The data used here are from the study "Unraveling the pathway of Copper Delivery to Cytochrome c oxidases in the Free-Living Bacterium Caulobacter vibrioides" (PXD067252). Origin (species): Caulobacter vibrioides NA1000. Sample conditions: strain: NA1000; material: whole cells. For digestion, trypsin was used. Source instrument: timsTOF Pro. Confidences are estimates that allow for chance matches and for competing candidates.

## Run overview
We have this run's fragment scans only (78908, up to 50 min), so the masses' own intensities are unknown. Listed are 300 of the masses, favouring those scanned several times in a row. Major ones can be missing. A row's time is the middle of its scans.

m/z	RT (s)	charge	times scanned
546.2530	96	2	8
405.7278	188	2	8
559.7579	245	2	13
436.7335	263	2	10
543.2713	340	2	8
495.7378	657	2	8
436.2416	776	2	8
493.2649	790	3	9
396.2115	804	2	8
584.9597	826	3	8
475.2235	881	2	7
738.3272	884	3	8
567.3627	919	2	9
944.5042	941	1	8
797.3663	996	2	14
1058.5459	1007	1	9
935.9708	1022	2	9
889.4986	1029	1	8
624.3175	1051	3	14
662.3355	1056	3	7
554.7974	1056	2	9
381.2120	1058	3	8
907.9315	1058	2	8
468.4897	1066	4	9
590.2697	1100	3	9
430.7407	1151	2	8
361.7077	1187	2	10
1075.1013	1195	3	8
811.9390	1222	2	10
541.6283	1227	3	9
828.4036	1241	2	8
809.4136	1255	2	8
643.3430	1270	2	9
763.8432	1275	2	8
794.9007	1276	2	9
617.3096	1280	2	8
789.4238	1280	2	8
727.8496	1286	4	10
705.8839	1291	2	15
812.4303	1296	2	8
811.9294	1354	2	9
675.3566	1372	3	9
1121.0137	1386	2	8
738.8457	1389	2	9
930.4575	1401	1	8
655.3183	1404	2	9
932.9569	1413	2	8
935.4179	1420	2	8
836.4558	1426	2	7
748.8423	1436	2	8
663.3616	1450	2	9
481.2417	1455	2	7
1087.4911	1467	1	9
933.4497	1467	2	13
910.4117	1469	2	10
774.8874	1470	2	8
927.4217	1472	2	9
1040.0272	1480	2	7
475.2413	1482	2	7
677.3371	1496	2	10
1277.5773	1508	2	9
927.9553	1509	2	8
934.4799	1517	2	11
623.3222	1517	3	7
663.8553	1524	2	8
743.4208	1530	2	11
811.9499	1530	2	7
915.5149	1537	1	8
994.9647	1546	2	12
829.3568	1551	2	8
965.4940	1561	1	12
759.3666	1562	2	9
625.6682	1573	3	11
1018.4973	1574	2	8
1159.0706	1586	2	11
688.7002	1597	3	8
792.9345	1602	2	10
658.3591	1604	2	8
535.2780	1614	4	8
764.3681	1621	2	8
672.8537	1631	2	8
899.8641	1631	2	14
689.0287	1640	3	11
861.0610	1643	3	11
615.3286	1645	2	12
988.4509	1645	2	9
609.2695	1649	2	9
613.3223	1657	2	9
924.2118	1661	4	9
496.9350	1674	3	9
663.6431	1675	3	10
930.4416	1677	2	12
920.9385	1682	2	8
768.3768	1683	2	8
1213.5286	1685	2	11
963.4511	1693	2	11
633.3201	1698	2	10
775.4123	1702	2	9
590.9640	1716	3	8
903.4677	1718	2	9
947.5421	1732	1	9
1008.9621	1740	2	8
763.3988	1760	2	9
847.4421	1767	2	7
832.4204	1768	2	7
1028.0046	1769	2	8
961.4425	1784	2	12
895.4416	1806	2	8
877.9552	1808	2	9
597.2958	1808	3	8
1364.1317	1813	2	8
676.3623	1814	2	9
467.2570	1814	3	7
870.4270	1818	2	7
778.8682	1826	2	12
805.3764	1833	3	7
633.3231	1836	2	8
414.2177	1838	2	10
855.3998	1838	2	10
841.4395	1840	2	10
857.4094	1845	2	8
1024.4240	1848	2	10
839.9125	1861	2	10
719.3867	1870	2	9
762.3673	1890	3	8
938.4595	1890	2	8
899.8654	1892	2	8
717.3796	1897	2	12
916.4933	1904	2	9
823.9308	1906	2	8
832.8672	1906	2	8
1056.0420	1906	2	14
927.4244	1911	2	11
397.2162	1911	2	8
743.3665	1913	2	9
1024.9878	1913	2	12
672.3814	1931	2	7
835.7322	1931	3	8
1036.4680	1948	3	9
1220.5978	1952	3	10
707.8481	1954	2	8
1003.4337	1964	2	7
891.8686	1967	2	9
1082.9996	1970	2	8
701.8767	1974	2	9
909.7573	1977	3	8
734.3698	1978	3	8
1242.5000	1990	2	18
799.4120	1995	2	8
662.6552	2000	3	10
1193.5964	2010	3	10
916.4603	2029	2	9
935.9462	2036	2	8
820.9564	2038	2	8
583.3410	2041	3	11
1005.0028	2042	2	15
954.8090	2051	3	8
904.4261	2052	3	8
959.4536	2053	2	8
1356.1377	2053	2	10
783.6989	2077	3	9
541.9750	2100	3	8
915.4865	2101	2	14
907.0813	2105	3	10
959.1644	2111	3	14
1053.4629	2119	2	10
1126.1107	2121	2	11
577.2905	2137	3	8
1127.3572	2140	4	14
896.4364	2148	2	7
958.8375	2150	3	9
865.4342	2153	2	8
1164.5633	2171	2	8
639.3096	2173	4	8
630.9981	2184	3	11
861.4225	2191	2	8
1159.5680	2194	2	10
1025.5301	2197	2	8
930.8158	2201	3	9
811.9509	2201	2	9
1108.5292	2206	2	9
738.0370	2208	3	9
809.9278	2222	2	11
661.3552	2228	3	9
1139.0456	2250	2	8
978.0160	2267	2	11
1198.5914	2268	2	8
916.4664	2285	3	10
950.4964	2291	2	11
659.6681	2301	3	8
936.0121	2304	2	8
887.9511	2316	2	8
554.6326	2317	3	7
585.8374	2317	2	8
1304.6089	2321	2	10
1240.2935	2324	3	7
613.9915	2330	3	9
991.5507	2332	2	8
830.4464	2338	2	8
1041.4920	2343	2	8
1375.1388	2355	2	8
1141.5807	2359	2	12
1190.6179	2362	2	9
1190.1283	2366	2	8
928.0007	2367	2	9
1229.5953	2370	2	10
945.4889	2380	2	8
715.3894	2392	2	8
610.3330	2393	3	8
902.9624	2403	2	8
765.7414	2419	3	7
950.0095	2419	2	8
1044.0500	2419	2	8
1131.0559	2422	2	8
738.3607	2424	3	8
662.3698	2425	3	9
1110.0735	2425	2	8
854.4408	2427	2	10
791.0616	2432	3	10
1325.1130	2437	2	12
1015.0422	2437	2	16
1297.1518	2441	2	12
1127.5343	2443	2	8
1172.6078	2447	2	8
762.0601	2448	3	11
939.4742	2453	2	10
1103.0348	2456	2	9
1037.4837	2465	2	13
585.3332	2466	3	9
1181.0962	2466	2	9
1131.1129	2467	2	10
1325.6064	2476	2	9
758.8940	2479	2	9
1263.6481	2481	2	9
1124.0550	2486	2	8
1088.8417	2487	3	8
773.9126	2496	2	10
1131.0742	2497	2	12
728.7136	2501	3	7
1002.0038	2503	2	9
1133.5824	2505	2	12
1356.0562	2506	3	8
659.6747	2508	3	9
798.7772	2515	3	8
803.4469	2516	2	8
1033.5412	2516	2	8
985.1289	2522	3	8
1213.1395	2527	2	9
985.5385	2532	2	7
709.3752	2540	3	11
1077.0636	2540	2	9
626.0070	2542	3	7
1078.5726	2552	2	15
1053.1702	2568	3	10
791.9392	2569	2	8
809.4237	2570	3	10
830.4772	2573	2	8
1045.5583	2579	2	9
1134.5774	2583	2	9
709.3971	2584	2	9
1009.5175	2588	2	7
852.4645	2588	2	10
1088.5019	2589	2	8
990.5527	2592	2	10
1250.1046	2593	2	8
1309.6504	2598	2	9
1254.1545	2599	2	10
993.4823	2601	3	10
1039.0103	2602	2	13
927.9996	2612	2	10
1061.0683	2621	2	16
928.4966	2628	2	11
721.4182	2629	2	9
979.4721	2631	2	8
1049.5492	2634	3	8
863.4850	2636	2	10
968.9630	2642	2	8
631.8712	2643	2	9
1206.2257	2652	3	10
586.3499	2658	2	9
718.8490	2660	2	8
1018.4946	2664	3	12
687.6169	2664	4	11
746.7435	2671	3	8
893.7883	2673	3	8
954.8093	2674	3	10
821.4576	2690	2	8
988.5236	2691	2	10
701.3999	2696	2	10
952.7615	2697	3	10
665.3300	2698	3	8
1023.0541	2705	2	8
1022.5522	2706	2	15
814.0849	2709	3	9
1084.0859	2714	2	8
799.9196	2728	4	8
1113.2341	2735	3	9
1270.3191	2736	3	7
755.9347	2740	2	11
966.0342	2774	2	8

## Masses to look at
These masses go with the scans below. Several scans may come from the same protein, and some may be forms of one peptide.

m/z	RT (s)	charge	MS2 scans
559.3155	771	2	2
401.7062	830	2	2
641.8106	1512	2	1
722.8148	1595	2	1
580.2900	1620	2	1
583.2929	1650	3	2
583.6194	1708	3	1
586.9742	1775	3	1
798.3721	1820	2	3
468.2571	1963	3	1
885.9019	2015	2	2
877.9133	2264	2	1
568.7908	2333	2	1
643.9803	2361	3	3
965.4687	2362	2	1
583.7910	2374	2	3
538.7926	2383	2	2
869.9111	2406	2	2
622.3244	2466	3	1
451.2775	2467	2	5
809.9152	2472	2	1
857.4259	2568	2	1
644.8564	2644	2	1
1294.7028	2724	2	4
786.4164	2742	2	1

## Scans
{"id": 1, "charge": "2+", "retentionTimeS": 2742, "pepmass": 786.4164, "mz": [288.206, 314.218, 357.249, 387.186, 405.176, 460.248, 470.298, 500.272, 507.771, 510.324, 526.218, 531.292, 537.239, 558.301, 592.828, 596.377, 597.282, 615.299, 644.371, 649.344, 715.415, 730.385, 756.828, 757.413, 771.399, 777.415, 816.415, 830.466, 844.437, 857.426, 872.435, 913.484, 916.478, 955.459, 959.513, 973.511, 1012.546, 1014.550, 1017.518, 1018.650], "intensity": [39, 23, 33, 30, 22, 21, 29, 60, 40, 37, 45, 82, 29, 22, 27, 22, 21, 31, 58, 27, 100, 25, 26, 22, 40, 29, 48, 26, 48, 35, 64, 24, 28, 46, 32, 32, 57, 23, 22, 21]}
Matches:
1. LGTIDDLEALAGDLR: 99%
Peak assignments:
m/z 288.206: y2
m/z 387.186: int. GTID
m/z 460.248: y4
m/z 500.272: b5
m/z 531.292: y5
m/z 597.282: b6-18
m/z 615.299: b6
m/z 644.371: y6
m/z 715.415: y7
m/z 777.415: prec-18^2
m/z 844.437: y8
m/z 857.426: b8

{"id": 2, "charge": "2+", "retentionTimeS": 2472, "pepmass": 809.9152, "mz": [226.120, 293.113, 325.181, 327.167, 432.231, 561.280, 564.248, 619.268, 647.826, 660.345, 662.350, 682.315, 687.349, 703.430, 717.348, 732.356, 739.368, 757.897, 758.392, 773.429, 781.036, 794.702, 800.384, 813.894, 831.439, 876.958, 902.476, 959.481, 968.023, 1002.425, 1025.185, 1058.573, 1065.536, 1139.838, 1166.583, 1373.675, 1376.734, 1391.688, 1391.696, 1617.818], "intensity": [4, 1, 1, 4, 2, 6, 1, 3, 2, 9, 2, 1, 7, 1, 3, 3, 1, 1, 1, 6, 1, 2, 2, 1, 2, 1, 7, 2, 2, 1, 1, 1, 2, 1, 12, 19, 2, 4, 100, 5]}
Matches:
1. NLPQTYEIVEAWR: 99%
Peak assignments:
m/z 226.120: int. PQ
m/z 293.113: int. YE
m/z 325.181: b3
m/z 327.167: int. PQT
m/z 432.231: y3
m/z 561.280: y4
m/z 619.268: int. PQTYE
m/z 647.826: y10^2
m/z 660.345: y5
m/z 687.349: y11-18^2
m/z 717.348: b6
m/z 732.356: int. PQTYEI
m/z 773.429: y6
m/z 902.476: y7
m/z 959.481: b8
m/z 1065.536: y8
m/z 1166.583: y9
m/z 1373.675: y11-18
m/z 1391.696: y11

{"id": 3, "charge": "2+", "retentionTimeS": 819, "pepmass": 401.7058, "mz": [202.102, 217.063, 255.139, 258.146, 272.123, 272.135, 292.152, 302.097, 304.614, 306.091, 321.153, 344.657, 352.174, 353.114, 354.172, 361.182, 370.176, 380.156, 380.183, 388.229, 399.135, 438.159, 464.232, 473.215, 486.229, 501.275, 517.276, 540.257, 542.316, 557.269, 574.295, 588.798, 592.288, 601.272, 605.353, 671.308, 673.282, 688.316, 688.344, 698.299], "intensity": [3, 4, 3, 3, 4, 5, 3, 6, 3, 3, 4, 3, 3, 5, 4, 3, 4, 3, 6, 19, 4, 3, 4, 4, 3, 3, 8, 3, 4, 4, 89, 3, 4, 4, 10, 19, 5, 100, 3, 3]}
Matches:
1. LDGEVNR: 95%
Peak assignments:
m/z 258.146: a3
m/z 272.135: y2-17
m/z 302.097: int. DGE
m/z 388.229: y3
m/z 517.276: y4
m/z 557.269: y5-17
m/z 574.295: y5
m/z 671.308: y6-18

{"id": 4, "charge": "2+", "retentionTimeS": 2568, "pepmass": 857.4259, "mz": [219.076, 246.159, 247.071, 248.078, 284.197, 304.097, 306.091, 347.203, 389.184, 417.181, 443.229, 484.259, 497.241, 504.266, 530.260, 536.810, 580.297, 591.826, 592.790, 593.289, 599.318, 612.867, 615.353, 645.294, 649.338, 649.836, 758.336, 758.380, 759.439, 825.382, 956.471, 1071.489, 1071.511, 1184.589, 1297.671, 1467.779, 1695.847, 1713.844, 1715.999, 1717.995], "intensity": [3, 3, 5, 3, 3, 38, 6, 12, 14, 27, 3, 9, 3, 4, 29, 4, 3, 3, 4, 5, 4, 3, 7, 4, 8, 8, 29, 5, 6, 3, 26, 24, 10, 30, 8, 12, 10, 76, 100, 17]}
Matches:
1. DMGLILDVVC[Carbamidomethyl]NHTAR: 99%
Peak assignments:
m/z 219.076: a2
m/z 246.159: y2
m/z 247.071: b2
m/z 284.197: int. GLI
m/z 304.097: b3
m/z 347.203: y3
m/z 389.184: a4
m/z 417.181: b4
m/z 484.259: y4
m/z 530.260: b5
m/z 580.297: y5-18
m/z 592.790: y10^2
m/z 593.289: y10^2 M+1
m/z 649.338: y11^2
m/z 649.836: y11^2 M+1
m/z 758.336: y6
m/z 758.380: b7
m/z 956.471: y8
m/z 1071.489: y9
m/z 1184.589: y10
m/z 1297.671: y11
m/z 1467.779: y13
m/z 1713.844: prec

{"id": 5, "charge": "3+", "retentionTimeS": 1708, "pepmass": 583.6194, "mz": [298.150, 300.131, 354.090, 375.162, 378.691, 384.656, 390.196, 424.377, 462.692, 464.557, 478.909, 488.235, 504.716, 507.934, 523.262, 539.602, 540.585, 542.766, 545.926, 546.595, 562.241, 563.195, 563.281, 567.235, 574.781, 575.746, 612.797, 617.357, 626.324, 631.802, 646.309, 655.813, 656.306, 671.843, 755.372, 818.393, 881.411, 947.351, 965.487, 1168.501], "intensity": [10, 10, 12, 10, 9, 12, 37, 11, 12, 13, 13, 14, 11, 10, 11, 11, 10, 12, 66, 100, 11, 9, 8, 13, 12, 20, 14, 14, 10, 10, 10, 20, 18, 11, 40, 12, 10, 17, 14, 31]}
Matches:
1. LPGGNPEQ[Deamidated]SIEHVDAGK: 85%
Peak assignments:
m/z 390.196: y4
m/z 542.766: y10^2
m/z 545.926: y16^3
m/z 626.324: y6
m/z 655.813: y12^2
m/z 755.372: y7
m/z 818.393: y16^2
m/z 881.411: b9

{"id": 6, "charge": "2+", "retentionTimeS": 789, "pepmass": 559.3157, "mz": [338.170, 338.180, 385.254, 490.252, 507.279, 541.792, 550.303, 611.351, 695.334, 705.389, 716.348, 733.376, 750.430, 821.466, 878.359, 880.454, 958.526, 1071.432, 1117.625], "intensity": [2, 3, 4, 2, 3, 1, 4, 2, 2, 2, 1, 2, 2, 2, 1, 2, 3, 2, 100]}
Matches:
1. AAHARPEPLR: 60%
Peak assignments:
m/z 385.254: y3
m/z 490.252: b5-17
m/z 507.279: b5
m/z 550.303: prec-18^2
m/z 611.351: y5
m/z 716.348: b7-17
m/z 733.376: b7
m/z 750.430: y6-17
m/z 821.466: y7-17
m/z 958.526: y8-17
m/z 1117.625: prec

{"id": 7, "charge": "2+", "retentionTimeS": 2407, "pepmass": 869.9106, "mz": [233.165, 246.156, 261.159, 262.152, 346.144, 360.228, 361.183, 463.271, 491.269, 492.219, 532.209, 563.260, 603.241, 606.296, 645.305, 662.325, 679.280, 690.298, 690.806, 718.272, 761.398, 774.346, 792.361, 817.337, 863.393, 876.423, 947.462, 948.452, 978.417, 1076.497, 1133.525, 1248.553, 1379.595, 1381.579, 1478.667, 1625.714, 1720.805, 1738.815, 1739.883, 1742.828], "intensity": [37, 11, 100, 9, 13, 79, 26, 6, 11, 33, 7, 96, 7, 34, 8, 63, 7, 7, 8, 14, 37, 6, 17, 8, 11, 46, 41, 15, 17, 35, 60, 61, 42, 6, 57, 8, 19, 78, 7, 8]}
Matches:
1. IFVMDGEADVVAMDAR: 99%
Peak assignments:
m/z 233.165: a2
m/z 246.156: y2
m/z 261.159: b2
m/z 346.144: int. VMD
m/z 360.228: b3
m/z 361.183: y3
m/z 463.271: a4
m/z 491.269: b4
m/z 492.219: y4
m/z 563.260: y5
m/z 606.296: b5
m/z 645.305: b6-18
m/z 662.325: y6
m/z 690.298: y13^2
m/z 690.806: y13^2 M+1
m/z 761.398: y7
m/z 774.346: b7-18
m/z 792.361: b7
m/z 863.393: b8
m/z 876.423: y8
m/z 947.462: y9
m/z 978.417: b9
m/z 1076.497: y10
m/z 1133.525: y11
m/z 1248.553: y12
m/z 1379.595: y13
m/z 1478.667: y14
m/z 1625.714: y15
m/z 1738.815: prec

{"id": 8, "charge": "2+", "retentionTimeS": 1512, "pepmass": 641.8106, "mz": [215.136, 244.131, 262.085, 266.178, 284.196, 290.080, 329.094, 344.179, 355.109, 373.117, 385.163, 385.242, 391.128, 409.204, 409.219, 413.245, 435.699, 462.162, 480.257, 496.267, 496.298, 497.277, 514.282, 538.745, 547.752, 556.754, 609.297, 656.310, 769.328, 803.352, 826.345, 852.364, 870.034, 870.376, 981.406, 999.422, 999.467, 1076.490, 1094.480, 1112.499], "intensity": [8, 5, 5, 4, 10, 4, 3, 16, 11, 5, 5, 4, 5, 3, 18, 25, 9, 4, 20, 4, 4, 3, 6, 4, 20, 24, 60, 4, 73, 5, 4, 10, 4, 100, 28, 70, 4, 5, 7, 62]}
Matches:
1. AVLETC[Carbamidomethyl]EAYAR: 99%
Peak assignments:
m/z 262.085: int. TC[Carbamidomethyl]
m/z 284.196: b3
m/z 290.080: int. C[Carbamidomethyl]E
m/z 344.179: int. LET
m/z 373.117: int. ETC[Carbamidomethyl]-18
m/z 385.163: y6^2
m/z 385.242: a4
m/z 391.128: int. ETC[Carbamidomethyl]
m/z 409.219: y3
m/z 413.245: b4
m/z 435.699: y7^2
m/z 462.162: int. TC[Carbamidomethyl]EA
m/z 480.257: y4
m/z 514.282: b5
m/z 547.752: y9-18^2
m/z 556.754: y9^2
m/z 609.297: y5
m/z 656.310: b6-18
m/z 769.328: y6
m/z 803.352: b7
m/z 852.364: y7-18
m/z 870.376: y7
m/z 981.406: y8-18
m/z 999.422: y8
m/z 1094.480: y9-18
m/z 1112.499: y9

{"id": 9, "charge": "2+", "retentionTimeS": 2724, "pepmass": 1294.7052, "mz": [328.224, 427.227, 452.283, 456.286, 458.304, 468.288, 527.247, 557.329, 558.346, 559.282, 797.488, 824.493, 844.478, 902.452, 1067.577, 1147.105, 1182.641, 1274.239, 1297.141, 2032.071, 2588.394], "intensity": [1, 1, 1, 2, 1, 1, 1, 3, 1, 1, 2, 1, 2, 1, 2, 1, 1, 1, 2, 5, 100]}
Matches:
1. ILAASTPAVSGDTVVSGFASGELVALR: 60%
Peak assignments:
m/z 456.286: b5
m/z 458.304: y4
m/z 557.329: b6
m/z 824.493: b9
m/z 844.478: y8
m/z 2032.071: y21
m/z 2588.394: prec

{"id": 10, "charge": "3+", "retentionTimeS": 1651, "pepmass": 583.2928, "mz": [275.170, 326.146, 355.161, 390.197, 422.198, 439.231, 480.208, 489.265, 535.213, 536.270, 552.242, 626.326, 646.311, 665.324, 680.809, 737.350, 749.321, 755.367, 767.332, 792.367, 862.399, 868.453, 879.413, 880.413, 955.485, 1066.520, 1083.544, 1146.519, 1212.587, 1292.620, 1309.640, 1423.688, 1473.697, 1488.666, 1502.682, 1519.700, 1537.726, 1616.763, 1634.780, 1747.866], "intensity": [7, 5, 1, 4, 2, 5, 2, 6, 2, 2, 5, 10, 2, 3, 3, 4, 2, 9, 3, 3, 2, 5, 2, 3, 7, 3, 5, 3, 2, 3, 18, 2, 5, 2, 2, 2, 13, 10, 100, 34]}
Relative to scan 5, this peptide measures about 0.98 Da lighter. Shared peaks include that scan's y4, y6 and y7. Moved by the same mass: that scan's b9 to 880.413.
Matches:
1. LPGGNPEQSIEHVDAGK: 99%
Peak assignments:
m/z 275.170: y3
m/z 326.146: int. PGGN
m/z 355.161: int. PEQ
m/z 390.197: y4
m/z 439.231: b5
m/z 489.265: y5
m/z 552.242: int. PGGNPE
m/z 626.326: y6
m/z 665.324: b7
m/z 737.350: b14^2
m/z 755.367: y7
m/z 862.399: b9-18
m/z 868.453: y8
m/z 880.413: b9
m/z 955.485: y9
m/z 1066.520: y10-17
m/z 1083.544: y10
m/z 1212.587: y11
m/z 1292.620: y12-17
m/z 1309.640: y12
m/z 1423.688: y13
m/z 1473.697: b14
m/z 1519.700: y15-18
m/z 1537.726: y15
m/z 1616.763: y16-18
m/z 1634.780: y16
m/z 1747.866: prec

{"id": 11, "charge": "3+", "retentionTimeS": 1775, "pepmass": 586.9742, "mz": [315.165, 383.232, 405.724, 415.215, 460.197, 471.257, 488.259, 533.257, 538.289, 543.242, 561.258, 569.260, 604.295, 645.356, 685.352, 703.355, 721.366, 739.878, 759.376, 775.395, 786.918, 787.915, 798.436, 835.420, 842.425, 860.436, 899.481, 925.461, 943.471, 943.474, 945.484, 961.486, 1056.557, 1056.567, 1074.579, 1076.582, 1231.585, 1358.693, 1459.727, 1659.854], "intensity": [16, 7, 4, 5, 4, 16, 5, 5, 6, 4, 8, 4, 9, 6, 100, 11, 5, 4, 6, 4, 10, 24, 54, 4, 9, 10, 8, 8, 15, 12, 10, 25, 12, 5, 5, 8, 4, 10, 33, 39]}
Matches:
1. TEIAGAAAIAELVDMAGR: 60%
Peak assignments:
m/z 415.215: b4
m/z 685.352: b8
m/z 798.436: b9
m/z 943.471: y9-18
m/z 961.486: y9
m/z 1056.557: y10-18
m/z 1074.579: y10

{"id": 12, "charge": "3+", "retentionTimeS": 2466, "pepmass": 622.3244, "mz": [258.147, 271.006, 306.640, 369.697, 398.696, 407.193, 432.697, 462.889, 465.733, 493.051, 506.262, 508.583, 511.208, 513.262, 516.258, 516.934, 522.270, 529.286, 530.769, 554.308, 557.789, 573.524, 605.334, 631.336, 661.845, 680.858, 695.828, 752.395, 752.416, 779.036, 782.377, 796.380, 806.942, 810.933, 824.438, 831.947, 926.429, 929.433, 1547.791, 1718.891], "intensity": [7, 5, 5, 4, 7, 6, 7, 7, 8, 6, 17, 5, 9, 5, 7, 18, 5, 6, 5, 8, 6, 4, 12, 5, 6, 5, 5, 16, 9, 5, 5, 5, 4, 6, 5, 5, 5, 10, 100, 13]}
Matches:
1. FGLPQRDDLAFVVMEK: 99%
Peak assignments:
m/z 258.147: y2-18
m/z 407.193: y3
m/z 506.262: y4
m/z 513.262: b9-17^2
m/z 605.334: y5
m/z 661.845: y11^2
m/z 752.395: y6
m/z 929.433: b8
m/z 1547.791: y13
m/z 1718.891: b15

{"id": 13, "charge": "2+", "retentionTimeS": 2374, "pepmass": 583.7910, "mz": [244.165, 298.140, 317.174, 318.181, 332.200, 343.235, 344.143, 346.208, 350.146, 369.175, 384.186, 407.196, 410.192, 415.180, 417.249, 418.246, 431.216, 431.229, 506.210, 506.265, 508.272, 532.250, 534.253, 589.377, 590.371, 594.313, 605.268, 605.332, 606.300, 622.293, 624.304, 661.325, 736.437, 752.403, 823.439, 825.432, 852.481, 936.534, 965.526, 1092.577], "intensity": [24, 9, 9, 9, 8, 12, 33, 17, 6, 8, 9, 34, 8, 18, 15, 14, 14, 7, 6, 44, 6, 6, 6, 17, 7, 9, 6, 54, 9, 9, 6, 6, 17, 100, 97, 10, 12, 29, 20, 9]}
Compared with scan 12, this peptide measures about 698.38 Da lighter. Recurring here: scan 12's y3, y4, y5 and y6.
Matches:
1. DDLAFVVMEK: 99%
Peak assignments:
m/z 318.181: int. AFV
m/z 332.200: int. LAF
m/z 344.143: b3
m/z 407.196: y3
m/z 415.180: b4
m/z 417.249: int. AFVV
m/z 506.265: y4
m/z 605.332: y5
m/z 661.325: b6
m/z 752.403: y6
m/z 823.439: y7
m/z 936.534: y8

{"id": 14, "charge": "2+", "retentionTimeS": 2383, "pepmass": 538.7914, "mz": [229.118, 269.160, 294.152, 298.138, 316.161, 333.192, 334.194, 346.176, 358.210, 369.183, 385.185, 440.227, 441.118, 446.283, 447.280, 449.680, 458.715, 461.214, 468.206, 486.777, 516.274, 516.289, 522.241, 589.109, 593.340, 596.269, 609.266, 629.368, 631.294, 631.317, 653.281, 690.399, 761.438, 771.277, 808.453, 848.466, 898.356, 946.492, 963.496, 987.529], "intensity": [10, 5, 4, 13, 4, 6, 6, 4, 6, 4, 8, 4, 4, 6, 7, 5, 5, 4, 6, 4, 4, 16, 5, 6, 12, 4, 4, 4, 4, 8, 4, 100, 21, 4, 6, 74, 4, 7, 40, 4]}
Matches:
1. LDSAPFLWK: 99%
Peak assignments:
m/z 229.118: b2
m/z 298.138: b3-18
m/z 333.192: y2
m/z 369.183: b4-18
m/z 446.283: y3
m/z 593.340: y4
m/z 631.317: b6
m/z 690.399: y5
m/z 761.438: y6
m/z 848.466: y7
m/z 963.496: y8

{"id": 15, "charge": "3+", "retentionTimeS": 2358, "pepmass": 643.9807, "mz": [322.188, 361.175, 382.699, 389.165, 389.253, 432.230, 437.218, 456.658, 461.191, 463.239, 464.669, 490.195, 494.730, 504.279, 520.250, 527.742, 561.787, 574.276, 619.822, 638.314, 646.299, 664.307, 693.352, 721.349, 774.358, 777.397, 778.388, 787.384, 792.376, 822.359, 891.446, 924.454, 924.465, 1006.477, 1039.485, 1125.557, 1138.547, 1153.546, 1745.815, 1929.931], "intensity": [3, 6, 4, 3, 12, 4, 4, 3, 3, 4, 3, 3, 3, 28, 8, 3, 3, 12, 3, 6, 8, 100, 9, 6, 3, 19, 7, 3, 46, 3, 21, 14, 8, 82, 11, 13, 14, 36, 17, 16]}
Matches:
1. IAHDHFAVDFIC[Carbamidomethyl]DTLR: 99%
Peak assignments:
m/z 322.188: b3
m/z 361.175: b6^2
m/z 389.253: y3
m/z 437.218: b4
m/z 461.191: int. AHDH
m/z 490.195: int. IC[Carbamidomethyl]DT
m/z 494.730: b9-18^2
m/z 504.279: y4
m/z 520.250: y8^2
m/z 574.276: b5
m/z 638.314: prec-17^3
m/z 646.299: y5-18
m/z 664.307: y5
m/z 693.352: a6
m/z 721.349: b6
m/z 774.358: b7-18
m/z 777.397: y6
m/z 792.376: b7
m/z 891.446: b8
m/z 924.465: y7
m/z 1006.477: b9
m/z 1039.485: y8
m/z 1125.557: a10
m/z 1138.547: y9
m/z 1153.546: b10
m/z 1745.815: y14
m/z 1929.931: prec

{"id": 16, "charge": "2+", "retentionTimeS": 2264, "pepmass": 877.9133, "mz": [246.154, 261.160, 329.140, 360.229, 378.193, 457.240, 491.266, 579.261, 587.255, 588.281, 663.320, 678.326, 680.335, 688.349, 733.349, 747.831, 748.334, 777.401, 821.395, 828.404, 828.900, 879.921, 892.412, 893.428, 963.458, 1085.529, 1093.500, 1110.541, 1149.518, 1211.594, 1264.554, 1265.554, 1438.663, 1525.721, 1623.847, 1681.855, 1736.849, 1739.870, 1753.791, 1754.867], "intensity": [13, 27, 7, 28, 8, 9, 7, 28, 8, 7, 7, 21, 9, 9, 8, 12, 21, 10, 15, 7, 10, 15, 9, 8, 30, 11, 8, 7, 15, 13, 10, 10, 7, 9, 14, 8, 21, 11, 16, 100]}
Relative to scan 7, this peptide measures about 16.01 Da heavier. Recurring here: scan 7's b2, b3, b4 and y2. Shifted by that mass: that scan's y5 to 579.261, y6 to 678.326, y7 to 777.401, y8 to 892.412, y9 to 963.458.
Matches:
1. IFVMDGEADVVAM[Oxidation]DAR: 99%
Peak assignments:
m/z 246.154: y2
m/z 261.160: b2
m/z 360.229: b3
m/z 491.266: b4
m/z 579.261: y5
m/z 588.281: b5-18
m/z 663.320: b6
m/z 678.326: y6
m/z 747.831: y14^2
m/z 748.334: y14^2 M+1
m/z 777.401: y7
m/z 892.412: y8
m/z 963.458: y9
m/z 1085.529: y11-64
m/z 1149.518: y11
m/z 1264.554: y12
m/z 1265.554: y12 M+1

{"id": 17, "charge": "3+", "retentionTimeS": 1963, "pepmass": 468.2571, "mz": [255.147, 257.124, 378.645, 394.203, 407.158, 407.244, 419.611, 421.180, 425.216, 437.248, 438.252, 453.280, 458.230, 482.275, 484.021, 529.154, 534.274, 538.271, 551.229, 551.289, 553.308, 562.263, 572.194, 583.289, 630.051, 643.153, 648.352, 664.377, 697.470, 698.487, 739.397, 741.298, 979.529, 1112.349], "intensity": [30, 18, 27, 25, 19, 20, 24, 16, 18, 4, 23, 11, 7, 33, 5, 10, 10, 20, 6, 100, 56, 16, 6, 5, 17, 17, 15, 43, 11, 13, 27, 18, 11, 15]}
Matches:
1. KPAQGAWLNYVR: 90%
Peak assignments:
m/z 257.124: int. AQG
m/z 407.244: b4-18
m/z 425.216: int. PAQGA
m/z 437.248: y3
m/z 482.275: b5
m/z 534.274: y4-17
m/z 551.289: y4
m/z 553.308: b6
m/z 664.377: y5
m/z 739.397: b7

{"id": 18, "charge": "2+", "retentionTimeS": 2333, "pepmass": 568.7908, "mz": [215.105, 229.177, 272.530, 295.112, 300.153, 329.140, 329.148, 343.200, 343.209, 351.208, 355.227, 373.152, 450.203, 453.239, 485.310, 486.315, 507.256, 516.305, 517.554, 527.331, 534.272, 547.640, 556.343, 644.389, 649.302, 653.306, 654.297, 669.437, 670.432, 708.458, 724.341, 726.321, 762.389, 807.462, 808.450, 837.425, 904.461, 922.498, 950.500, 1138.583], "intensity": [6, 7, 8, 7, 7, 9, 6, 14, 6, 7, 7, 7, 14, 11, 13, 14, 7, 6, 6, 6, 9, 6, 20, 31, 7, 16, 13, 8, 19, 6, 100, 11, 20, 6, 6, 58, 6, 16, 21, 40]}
Matches:
1. DALIAWYER: 99%
Peak assignments:
m/z 300.153: b3
m/z 450.203: y3-17
m/z 534.272: int. IAWY
m/z 653.306: y4
m/z 724.341: y5
m/z 837.425: y6
m/z 950.500: y7

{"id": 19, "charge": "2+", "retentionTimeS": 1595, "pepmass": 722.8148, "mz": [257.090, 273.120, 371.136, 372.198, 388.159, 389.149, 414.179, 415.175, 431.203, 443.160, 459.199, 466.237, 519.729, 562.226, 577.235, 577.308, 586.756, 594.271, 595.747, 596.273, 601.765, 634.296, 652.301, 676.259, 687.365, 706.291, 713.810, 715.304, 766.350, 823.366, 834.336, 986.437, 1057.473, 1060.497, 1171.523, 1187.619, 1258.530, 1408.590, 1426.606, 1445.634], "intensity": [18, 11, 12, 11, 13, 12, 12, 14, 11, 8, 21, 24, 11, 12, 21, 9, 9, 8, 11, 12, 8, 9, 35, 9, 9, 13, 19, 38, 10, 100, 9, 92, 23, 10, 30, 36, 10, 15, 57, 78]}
Matches:
1. WSNAYGNGEGFSR: 99%
Peak assignments:
m/z 273.120: int. SNA
m/z 371.136: b3-17
m/z 388.159: b3
m/z 431.203: a4
m/z 459.199: b4
m/z 466.237: y4
m/z 634.296: y6-18
m/z 652.301: y6
m/z 713.810: prec-18^2
m/z 766.350: y7
m/z 823.366: y8
m/z 986.437: y9
m/z 1057.473: y10
m/z 1171.523: y11
m/z 1258.530: y12

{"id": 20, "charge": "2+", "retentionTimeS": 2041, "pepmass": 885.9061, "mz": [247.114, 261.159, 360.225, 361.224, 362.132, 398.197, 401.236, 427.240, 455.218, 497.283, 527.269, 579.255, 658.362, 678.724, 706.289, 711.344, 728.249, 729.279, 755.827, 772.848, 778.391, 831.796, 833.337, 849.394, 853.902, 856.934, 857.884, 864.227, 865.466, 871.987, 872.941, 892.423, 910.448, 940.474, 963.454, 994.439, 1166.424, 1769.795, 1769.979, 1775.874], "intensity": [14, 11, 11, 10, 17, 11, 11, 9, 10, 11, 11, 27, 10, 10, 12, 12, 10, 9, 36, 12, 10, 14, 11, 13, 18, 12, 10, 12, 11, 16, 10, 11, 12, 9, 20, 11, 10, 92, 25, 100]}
Relative to scan 16, the neutral mass is about 15.99 Da heavier. Recurring here: scan 16's b2, b3, y5, y8 and y9. Moved by the same mass, divided by the ion's charge: scan 16's y14^2 to 755.827.
Matches:
1. IFVM[Oxidation]DGEADVVAM[Oxidation]DAR: 90%
Peak assignments:
m/z 261.159: b2
m/z 360.225: b3
m/z 579.255: y5
m/z 706.289: y13^2
m/z 755.827: y14^2
m/z 853.902: prec-64^2
m/z 892.423: y8
m/z 963.454: y9

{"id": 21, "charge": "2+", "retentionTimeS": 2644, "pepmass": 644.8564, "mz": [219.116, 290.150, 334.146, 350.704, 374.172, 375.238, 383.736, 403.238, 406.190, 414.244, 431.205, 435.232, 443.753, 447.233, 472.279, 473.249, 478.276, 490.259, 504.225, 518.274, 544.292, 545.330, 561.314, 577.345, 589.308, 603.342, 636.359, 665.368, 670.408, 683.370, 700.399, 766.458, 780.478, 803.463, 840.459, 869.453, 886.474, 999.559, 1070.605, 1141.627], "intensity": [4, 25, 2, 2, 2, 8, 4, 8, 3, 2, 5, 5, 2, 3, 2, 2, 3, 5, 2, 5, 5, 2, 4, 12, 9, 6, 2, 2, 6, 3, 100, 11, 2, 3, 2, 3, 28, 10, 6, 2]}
Matches:
1. FAALWPIVESR: 99%
Peak assignments:
m/z 219.116: b2
m/z 290.150: b3
m/z 350.704: y6^2
m/z 374.172: y3-17
m/z 375.238: a4
m/z 403.238: b4
m/z 435.232: y7-17^2
m/z 490.259: y4
m/z 561.314: a5
m/z 589.308: b5
m/z 603.342: y5
m/z 683.370: y6-17
m/z 700.399: y6
m/z 869.453: y7-17
m/z 886.474: y7
m/z 999.559: y8
m/z 1070.605: y9
m/z 1141.627: y10

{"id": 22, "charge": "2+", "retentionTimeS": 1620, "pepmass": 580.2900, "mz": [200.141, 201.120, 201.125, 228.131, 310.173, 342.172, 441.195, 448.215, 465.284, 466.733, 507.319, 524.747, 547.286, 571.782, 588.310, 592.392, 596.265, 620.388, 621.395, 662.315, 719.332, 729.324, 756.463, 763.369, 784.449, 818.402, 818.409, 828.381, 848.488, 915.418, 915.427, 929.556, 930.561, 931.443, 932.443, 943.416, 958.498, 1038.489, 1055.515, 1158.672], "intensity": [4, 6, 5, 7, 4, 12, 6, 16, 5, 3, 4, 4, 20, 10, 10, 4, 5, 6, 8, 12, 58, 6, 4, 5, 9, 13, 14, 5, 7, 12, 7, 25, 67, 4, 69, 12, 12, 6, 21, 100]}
Matches:
1. NLNVGDVTGDR: 99%
Peak assignments:
m/z 200.141: a2
m/z 228.131: b2
m/z 342.172: b3
m/z 448.215: y4
m/z 466.733: y9^2
m/z 547.286: y5
m/z 571.782: prec-17^2
m/z 596.265: b6-17
m/z 662.315: y6
m/z 719.332: y7
m/z 818.402: y8
m/z 915.418: y9-17
m/z 932.443: y9

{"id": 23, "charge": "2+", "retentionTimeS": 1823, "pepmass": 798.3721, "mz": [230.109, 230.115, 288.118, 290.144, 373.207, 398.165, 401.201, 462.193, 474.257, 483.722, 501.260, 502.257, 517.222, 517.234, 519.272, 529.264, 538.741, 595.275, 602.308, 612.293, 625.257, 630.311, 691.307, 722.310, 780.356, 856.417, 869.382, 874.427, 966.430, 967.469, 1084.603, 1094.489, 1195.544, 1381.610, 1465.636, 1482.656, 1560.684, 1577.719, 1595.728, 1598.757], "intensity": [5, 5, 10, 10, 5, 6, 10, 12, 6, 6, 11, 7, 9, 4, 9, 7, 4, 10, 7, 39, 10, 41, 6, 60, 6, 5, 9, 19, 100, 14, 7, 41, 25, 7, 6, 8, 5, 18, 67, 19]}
Matches:
1. LTGETQPFPYGDDR: 99%
Peak assignments:
m/z 230.115: int. TQ
m/z 288.118: int. TGE
m/z 290.144: y2
m/z 373.207: a4
m/z 401.201: b4
m/z 462.193: y4
m/z 474.257: a5
m/z 483.722: y8^2
m/z 502.257: b5
m/z 538.741: y9-18^2
m/z 612.293: b6-18
m/z 625.257: y5
m/z 630.311: b6
m/z 691.307: y12^2
m/z 722.310: y6
m/z 856.417: b8-18
m/z 869.382: y7
m/z 874.427: b8
m/z 966.430: y8
m/z 1094.489: y9
m/z 1195.544: y10
m/z 1381.610: y12
m/z 1465.636: y13-17
m/z 1482.656: y13
m/z 1595.728: prec

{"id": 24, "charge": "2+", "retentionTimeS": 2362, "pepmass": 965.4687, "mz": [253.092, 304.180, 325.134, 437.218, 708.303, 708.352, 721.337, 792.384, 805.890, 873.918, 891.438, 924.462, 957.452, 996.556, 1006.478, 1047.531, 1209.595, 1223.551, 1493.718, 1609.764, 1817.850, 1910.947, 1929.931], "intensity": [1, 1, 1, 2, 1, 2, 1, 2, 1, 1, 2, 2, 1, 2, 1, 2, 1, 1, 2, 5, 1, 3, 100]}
Same neutral mass as scan 15, in a different charge state and at about the same time. Recurring here: that scan's b4, b6, b7, b8, b9 and y7.
Matches:
1. IAHDHFAVDFIC[Carbamidomethyl]DTLR: 90%
Peak assignments:
m/z 304.180: b3-18
m/z 437.218: b4
m/z 721.337: b6
m/z 792.384: b7
m/z 891.438: b8
m/z 924.462: y7
m/z 1006.478: b9
m/z 1209.595: y10
m/z 1493.718: y12
m/z 1929.931: prec

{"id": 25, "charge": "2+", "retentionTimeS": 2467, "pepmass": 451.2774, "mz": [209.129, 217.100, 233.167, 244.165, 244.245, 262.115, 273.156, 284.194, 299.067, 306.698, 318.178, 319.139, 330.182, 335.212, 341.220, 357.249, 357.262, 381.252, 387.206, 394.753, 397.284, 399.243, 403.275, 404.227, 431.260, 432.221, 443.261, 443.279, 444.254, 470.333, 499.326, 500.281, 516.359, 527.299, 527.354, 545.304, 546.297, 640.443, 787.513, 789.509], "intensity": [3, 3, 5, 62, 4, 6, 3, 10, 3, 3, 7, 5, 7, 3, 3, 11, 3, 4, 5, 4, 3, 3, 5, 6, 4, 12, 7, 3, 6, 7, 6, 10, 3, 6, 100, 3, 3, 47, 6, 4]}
Matches:
1. GGFLGLIPK: 99%
Peak assignments:
m/z 244.165: y2
m/z 262.115: b3
m/z 284.194: int. LGL
m/z 318.178: int. GFL
m/z 357.249: y3
m/z 381.252: int. GLIP
m/z 404.227: a5
m/z 432.221: b5
m/z 470.333: y4
m/z 527.299: b6-18
m/z 527.354: y5
m/z 545.304: b6
m/z 640.443: y6
m/z 787.513: y7

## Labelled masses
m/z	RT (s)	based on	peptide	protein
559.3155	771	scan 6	AAHARPEPLR (uncertain)	Amylosucrase SucB (A0A0H3C6Q6), if the peptide is right
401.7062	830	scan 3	LDGEVNR	Cobalt-zinc-cadmium resistance protein czcB (A0A0H3CAR0)
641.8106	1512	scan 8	AVLETC[Carbamidomethyl]EAYAR	Acetyltransferase (A0A0H3C5W8)
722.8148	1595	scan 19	WSNAYGNGEGFSR	Amylosucrase SucB (A0A0H3C6Q6)
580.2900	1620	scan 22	NLNVGDVTGDR	Cobalt-zinc-cadmium resistance protein czcB (A0A0H3CAR0)
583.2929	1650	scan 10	LPGGNPEQSIEHVDAGK	bamB
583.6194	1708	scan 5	LPGGNPEQ[Deamidated]SIEHVDAGK	bamB
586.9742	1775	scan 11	TEIAGAAAIAELVDMAGR (uncertain)	a variant or close relative of Cobalt-zinc-cadmium resistance protein czcB (A0A0H3CAR0), if the peptide is right
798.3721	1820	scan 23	LTGETQPFPYGDDR	Acetyltransferase (A0A0H3C5W8)
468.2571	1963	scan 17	KPAQGAWLNYVR	Amylosucrase SucB (A0A0H3C6Q6)
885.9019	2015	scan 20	IFVM[Oxidation]DGEADVVAM[Oxidation]DAR	bamB
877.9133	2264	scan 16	IFVMDGEADVVAM[Oxidation]DAR	bamB
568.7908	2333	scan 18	DALIAWYER	Acetyltransferase (A0A0H3C5W8)
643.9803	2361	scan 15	IAHDHFAVDFIC[Carbamidomethyl]DTLR	motA
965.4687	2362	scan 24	IAHDHFAVDFIC[Carbamidomethyl]DTLR	motA
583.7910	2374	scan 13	DDLAFVVMEK	Acetyltransferase (A0A0H3C5W8)
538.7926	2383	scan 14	LDSAPFLWK	Amylosucrase SucB (A0A0H3C6Q6)
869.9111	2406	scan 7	IFVMDGEADVVAMDAR	bamB
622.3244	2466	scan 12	FGLPQRDDLAFVVMEK	Acetyltransferase (A0A0H3C5W8)
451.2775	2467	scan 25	GGFLGLIPK	bamB
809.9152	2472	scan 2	NLPQTYEIVEAWR	Amylosucrase SucB (A0A0H3C6Q6)
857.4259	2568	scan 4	DMGLILDVVC[Carbamidomethyl]NHTAR	Amylosucrase SucB (A0A0H3C6Q6)
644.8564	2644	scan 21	FAALWPIVESR	Amylosucrase SucB (A0A0H3C6Q6)
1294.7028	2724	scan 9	ILAASTPAVSGDTVVSGFASGELVALR (uncertain)	bamB, if the peptide is right
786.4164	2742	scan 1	LGTIDDLEALAGDLR	Amylosucrase SucB (A0A0H3C6Q6)

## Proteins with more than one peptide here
- Scans 1, 2, 4, 14, 17, 19 and 21: 7 peptides of Amylosucrase SucB (CCNA_01193, A0A0H3C6Q6). These scans cover residues 19-29, 142-156, 159-173, 269-277, 285-297, 365-376 and 398-410 of its 609 residues. Scan 6 may belong here too.
- Scans 3 and 22: 2 peptides of Cobalt-zinc-cadmium resistance protein czcB (CCNA_02472, A0A0H3CAR0). These scans cover residues 100-106 and 245-255 of its 420 residues. Scan 11 may belong here too.
- Scans 5, 7, 10, 16, 20 and 25: 3 peptides of Beta-barrel assembly machine (BAM) protein BamB (bamB, A0A0H3C8T6). These scans cover residues 84-100, 131-146 and 166-174 of its 476 residues. Scan 9 may belong here too.
- Scans 8, 12, 13, 18 and 23: 5 peptides of Acetyltransferase (CCNA_00914, A0A0H3C5W8). These scans cover residues 105-115, 131-139 and 144-173 of its 175 residues.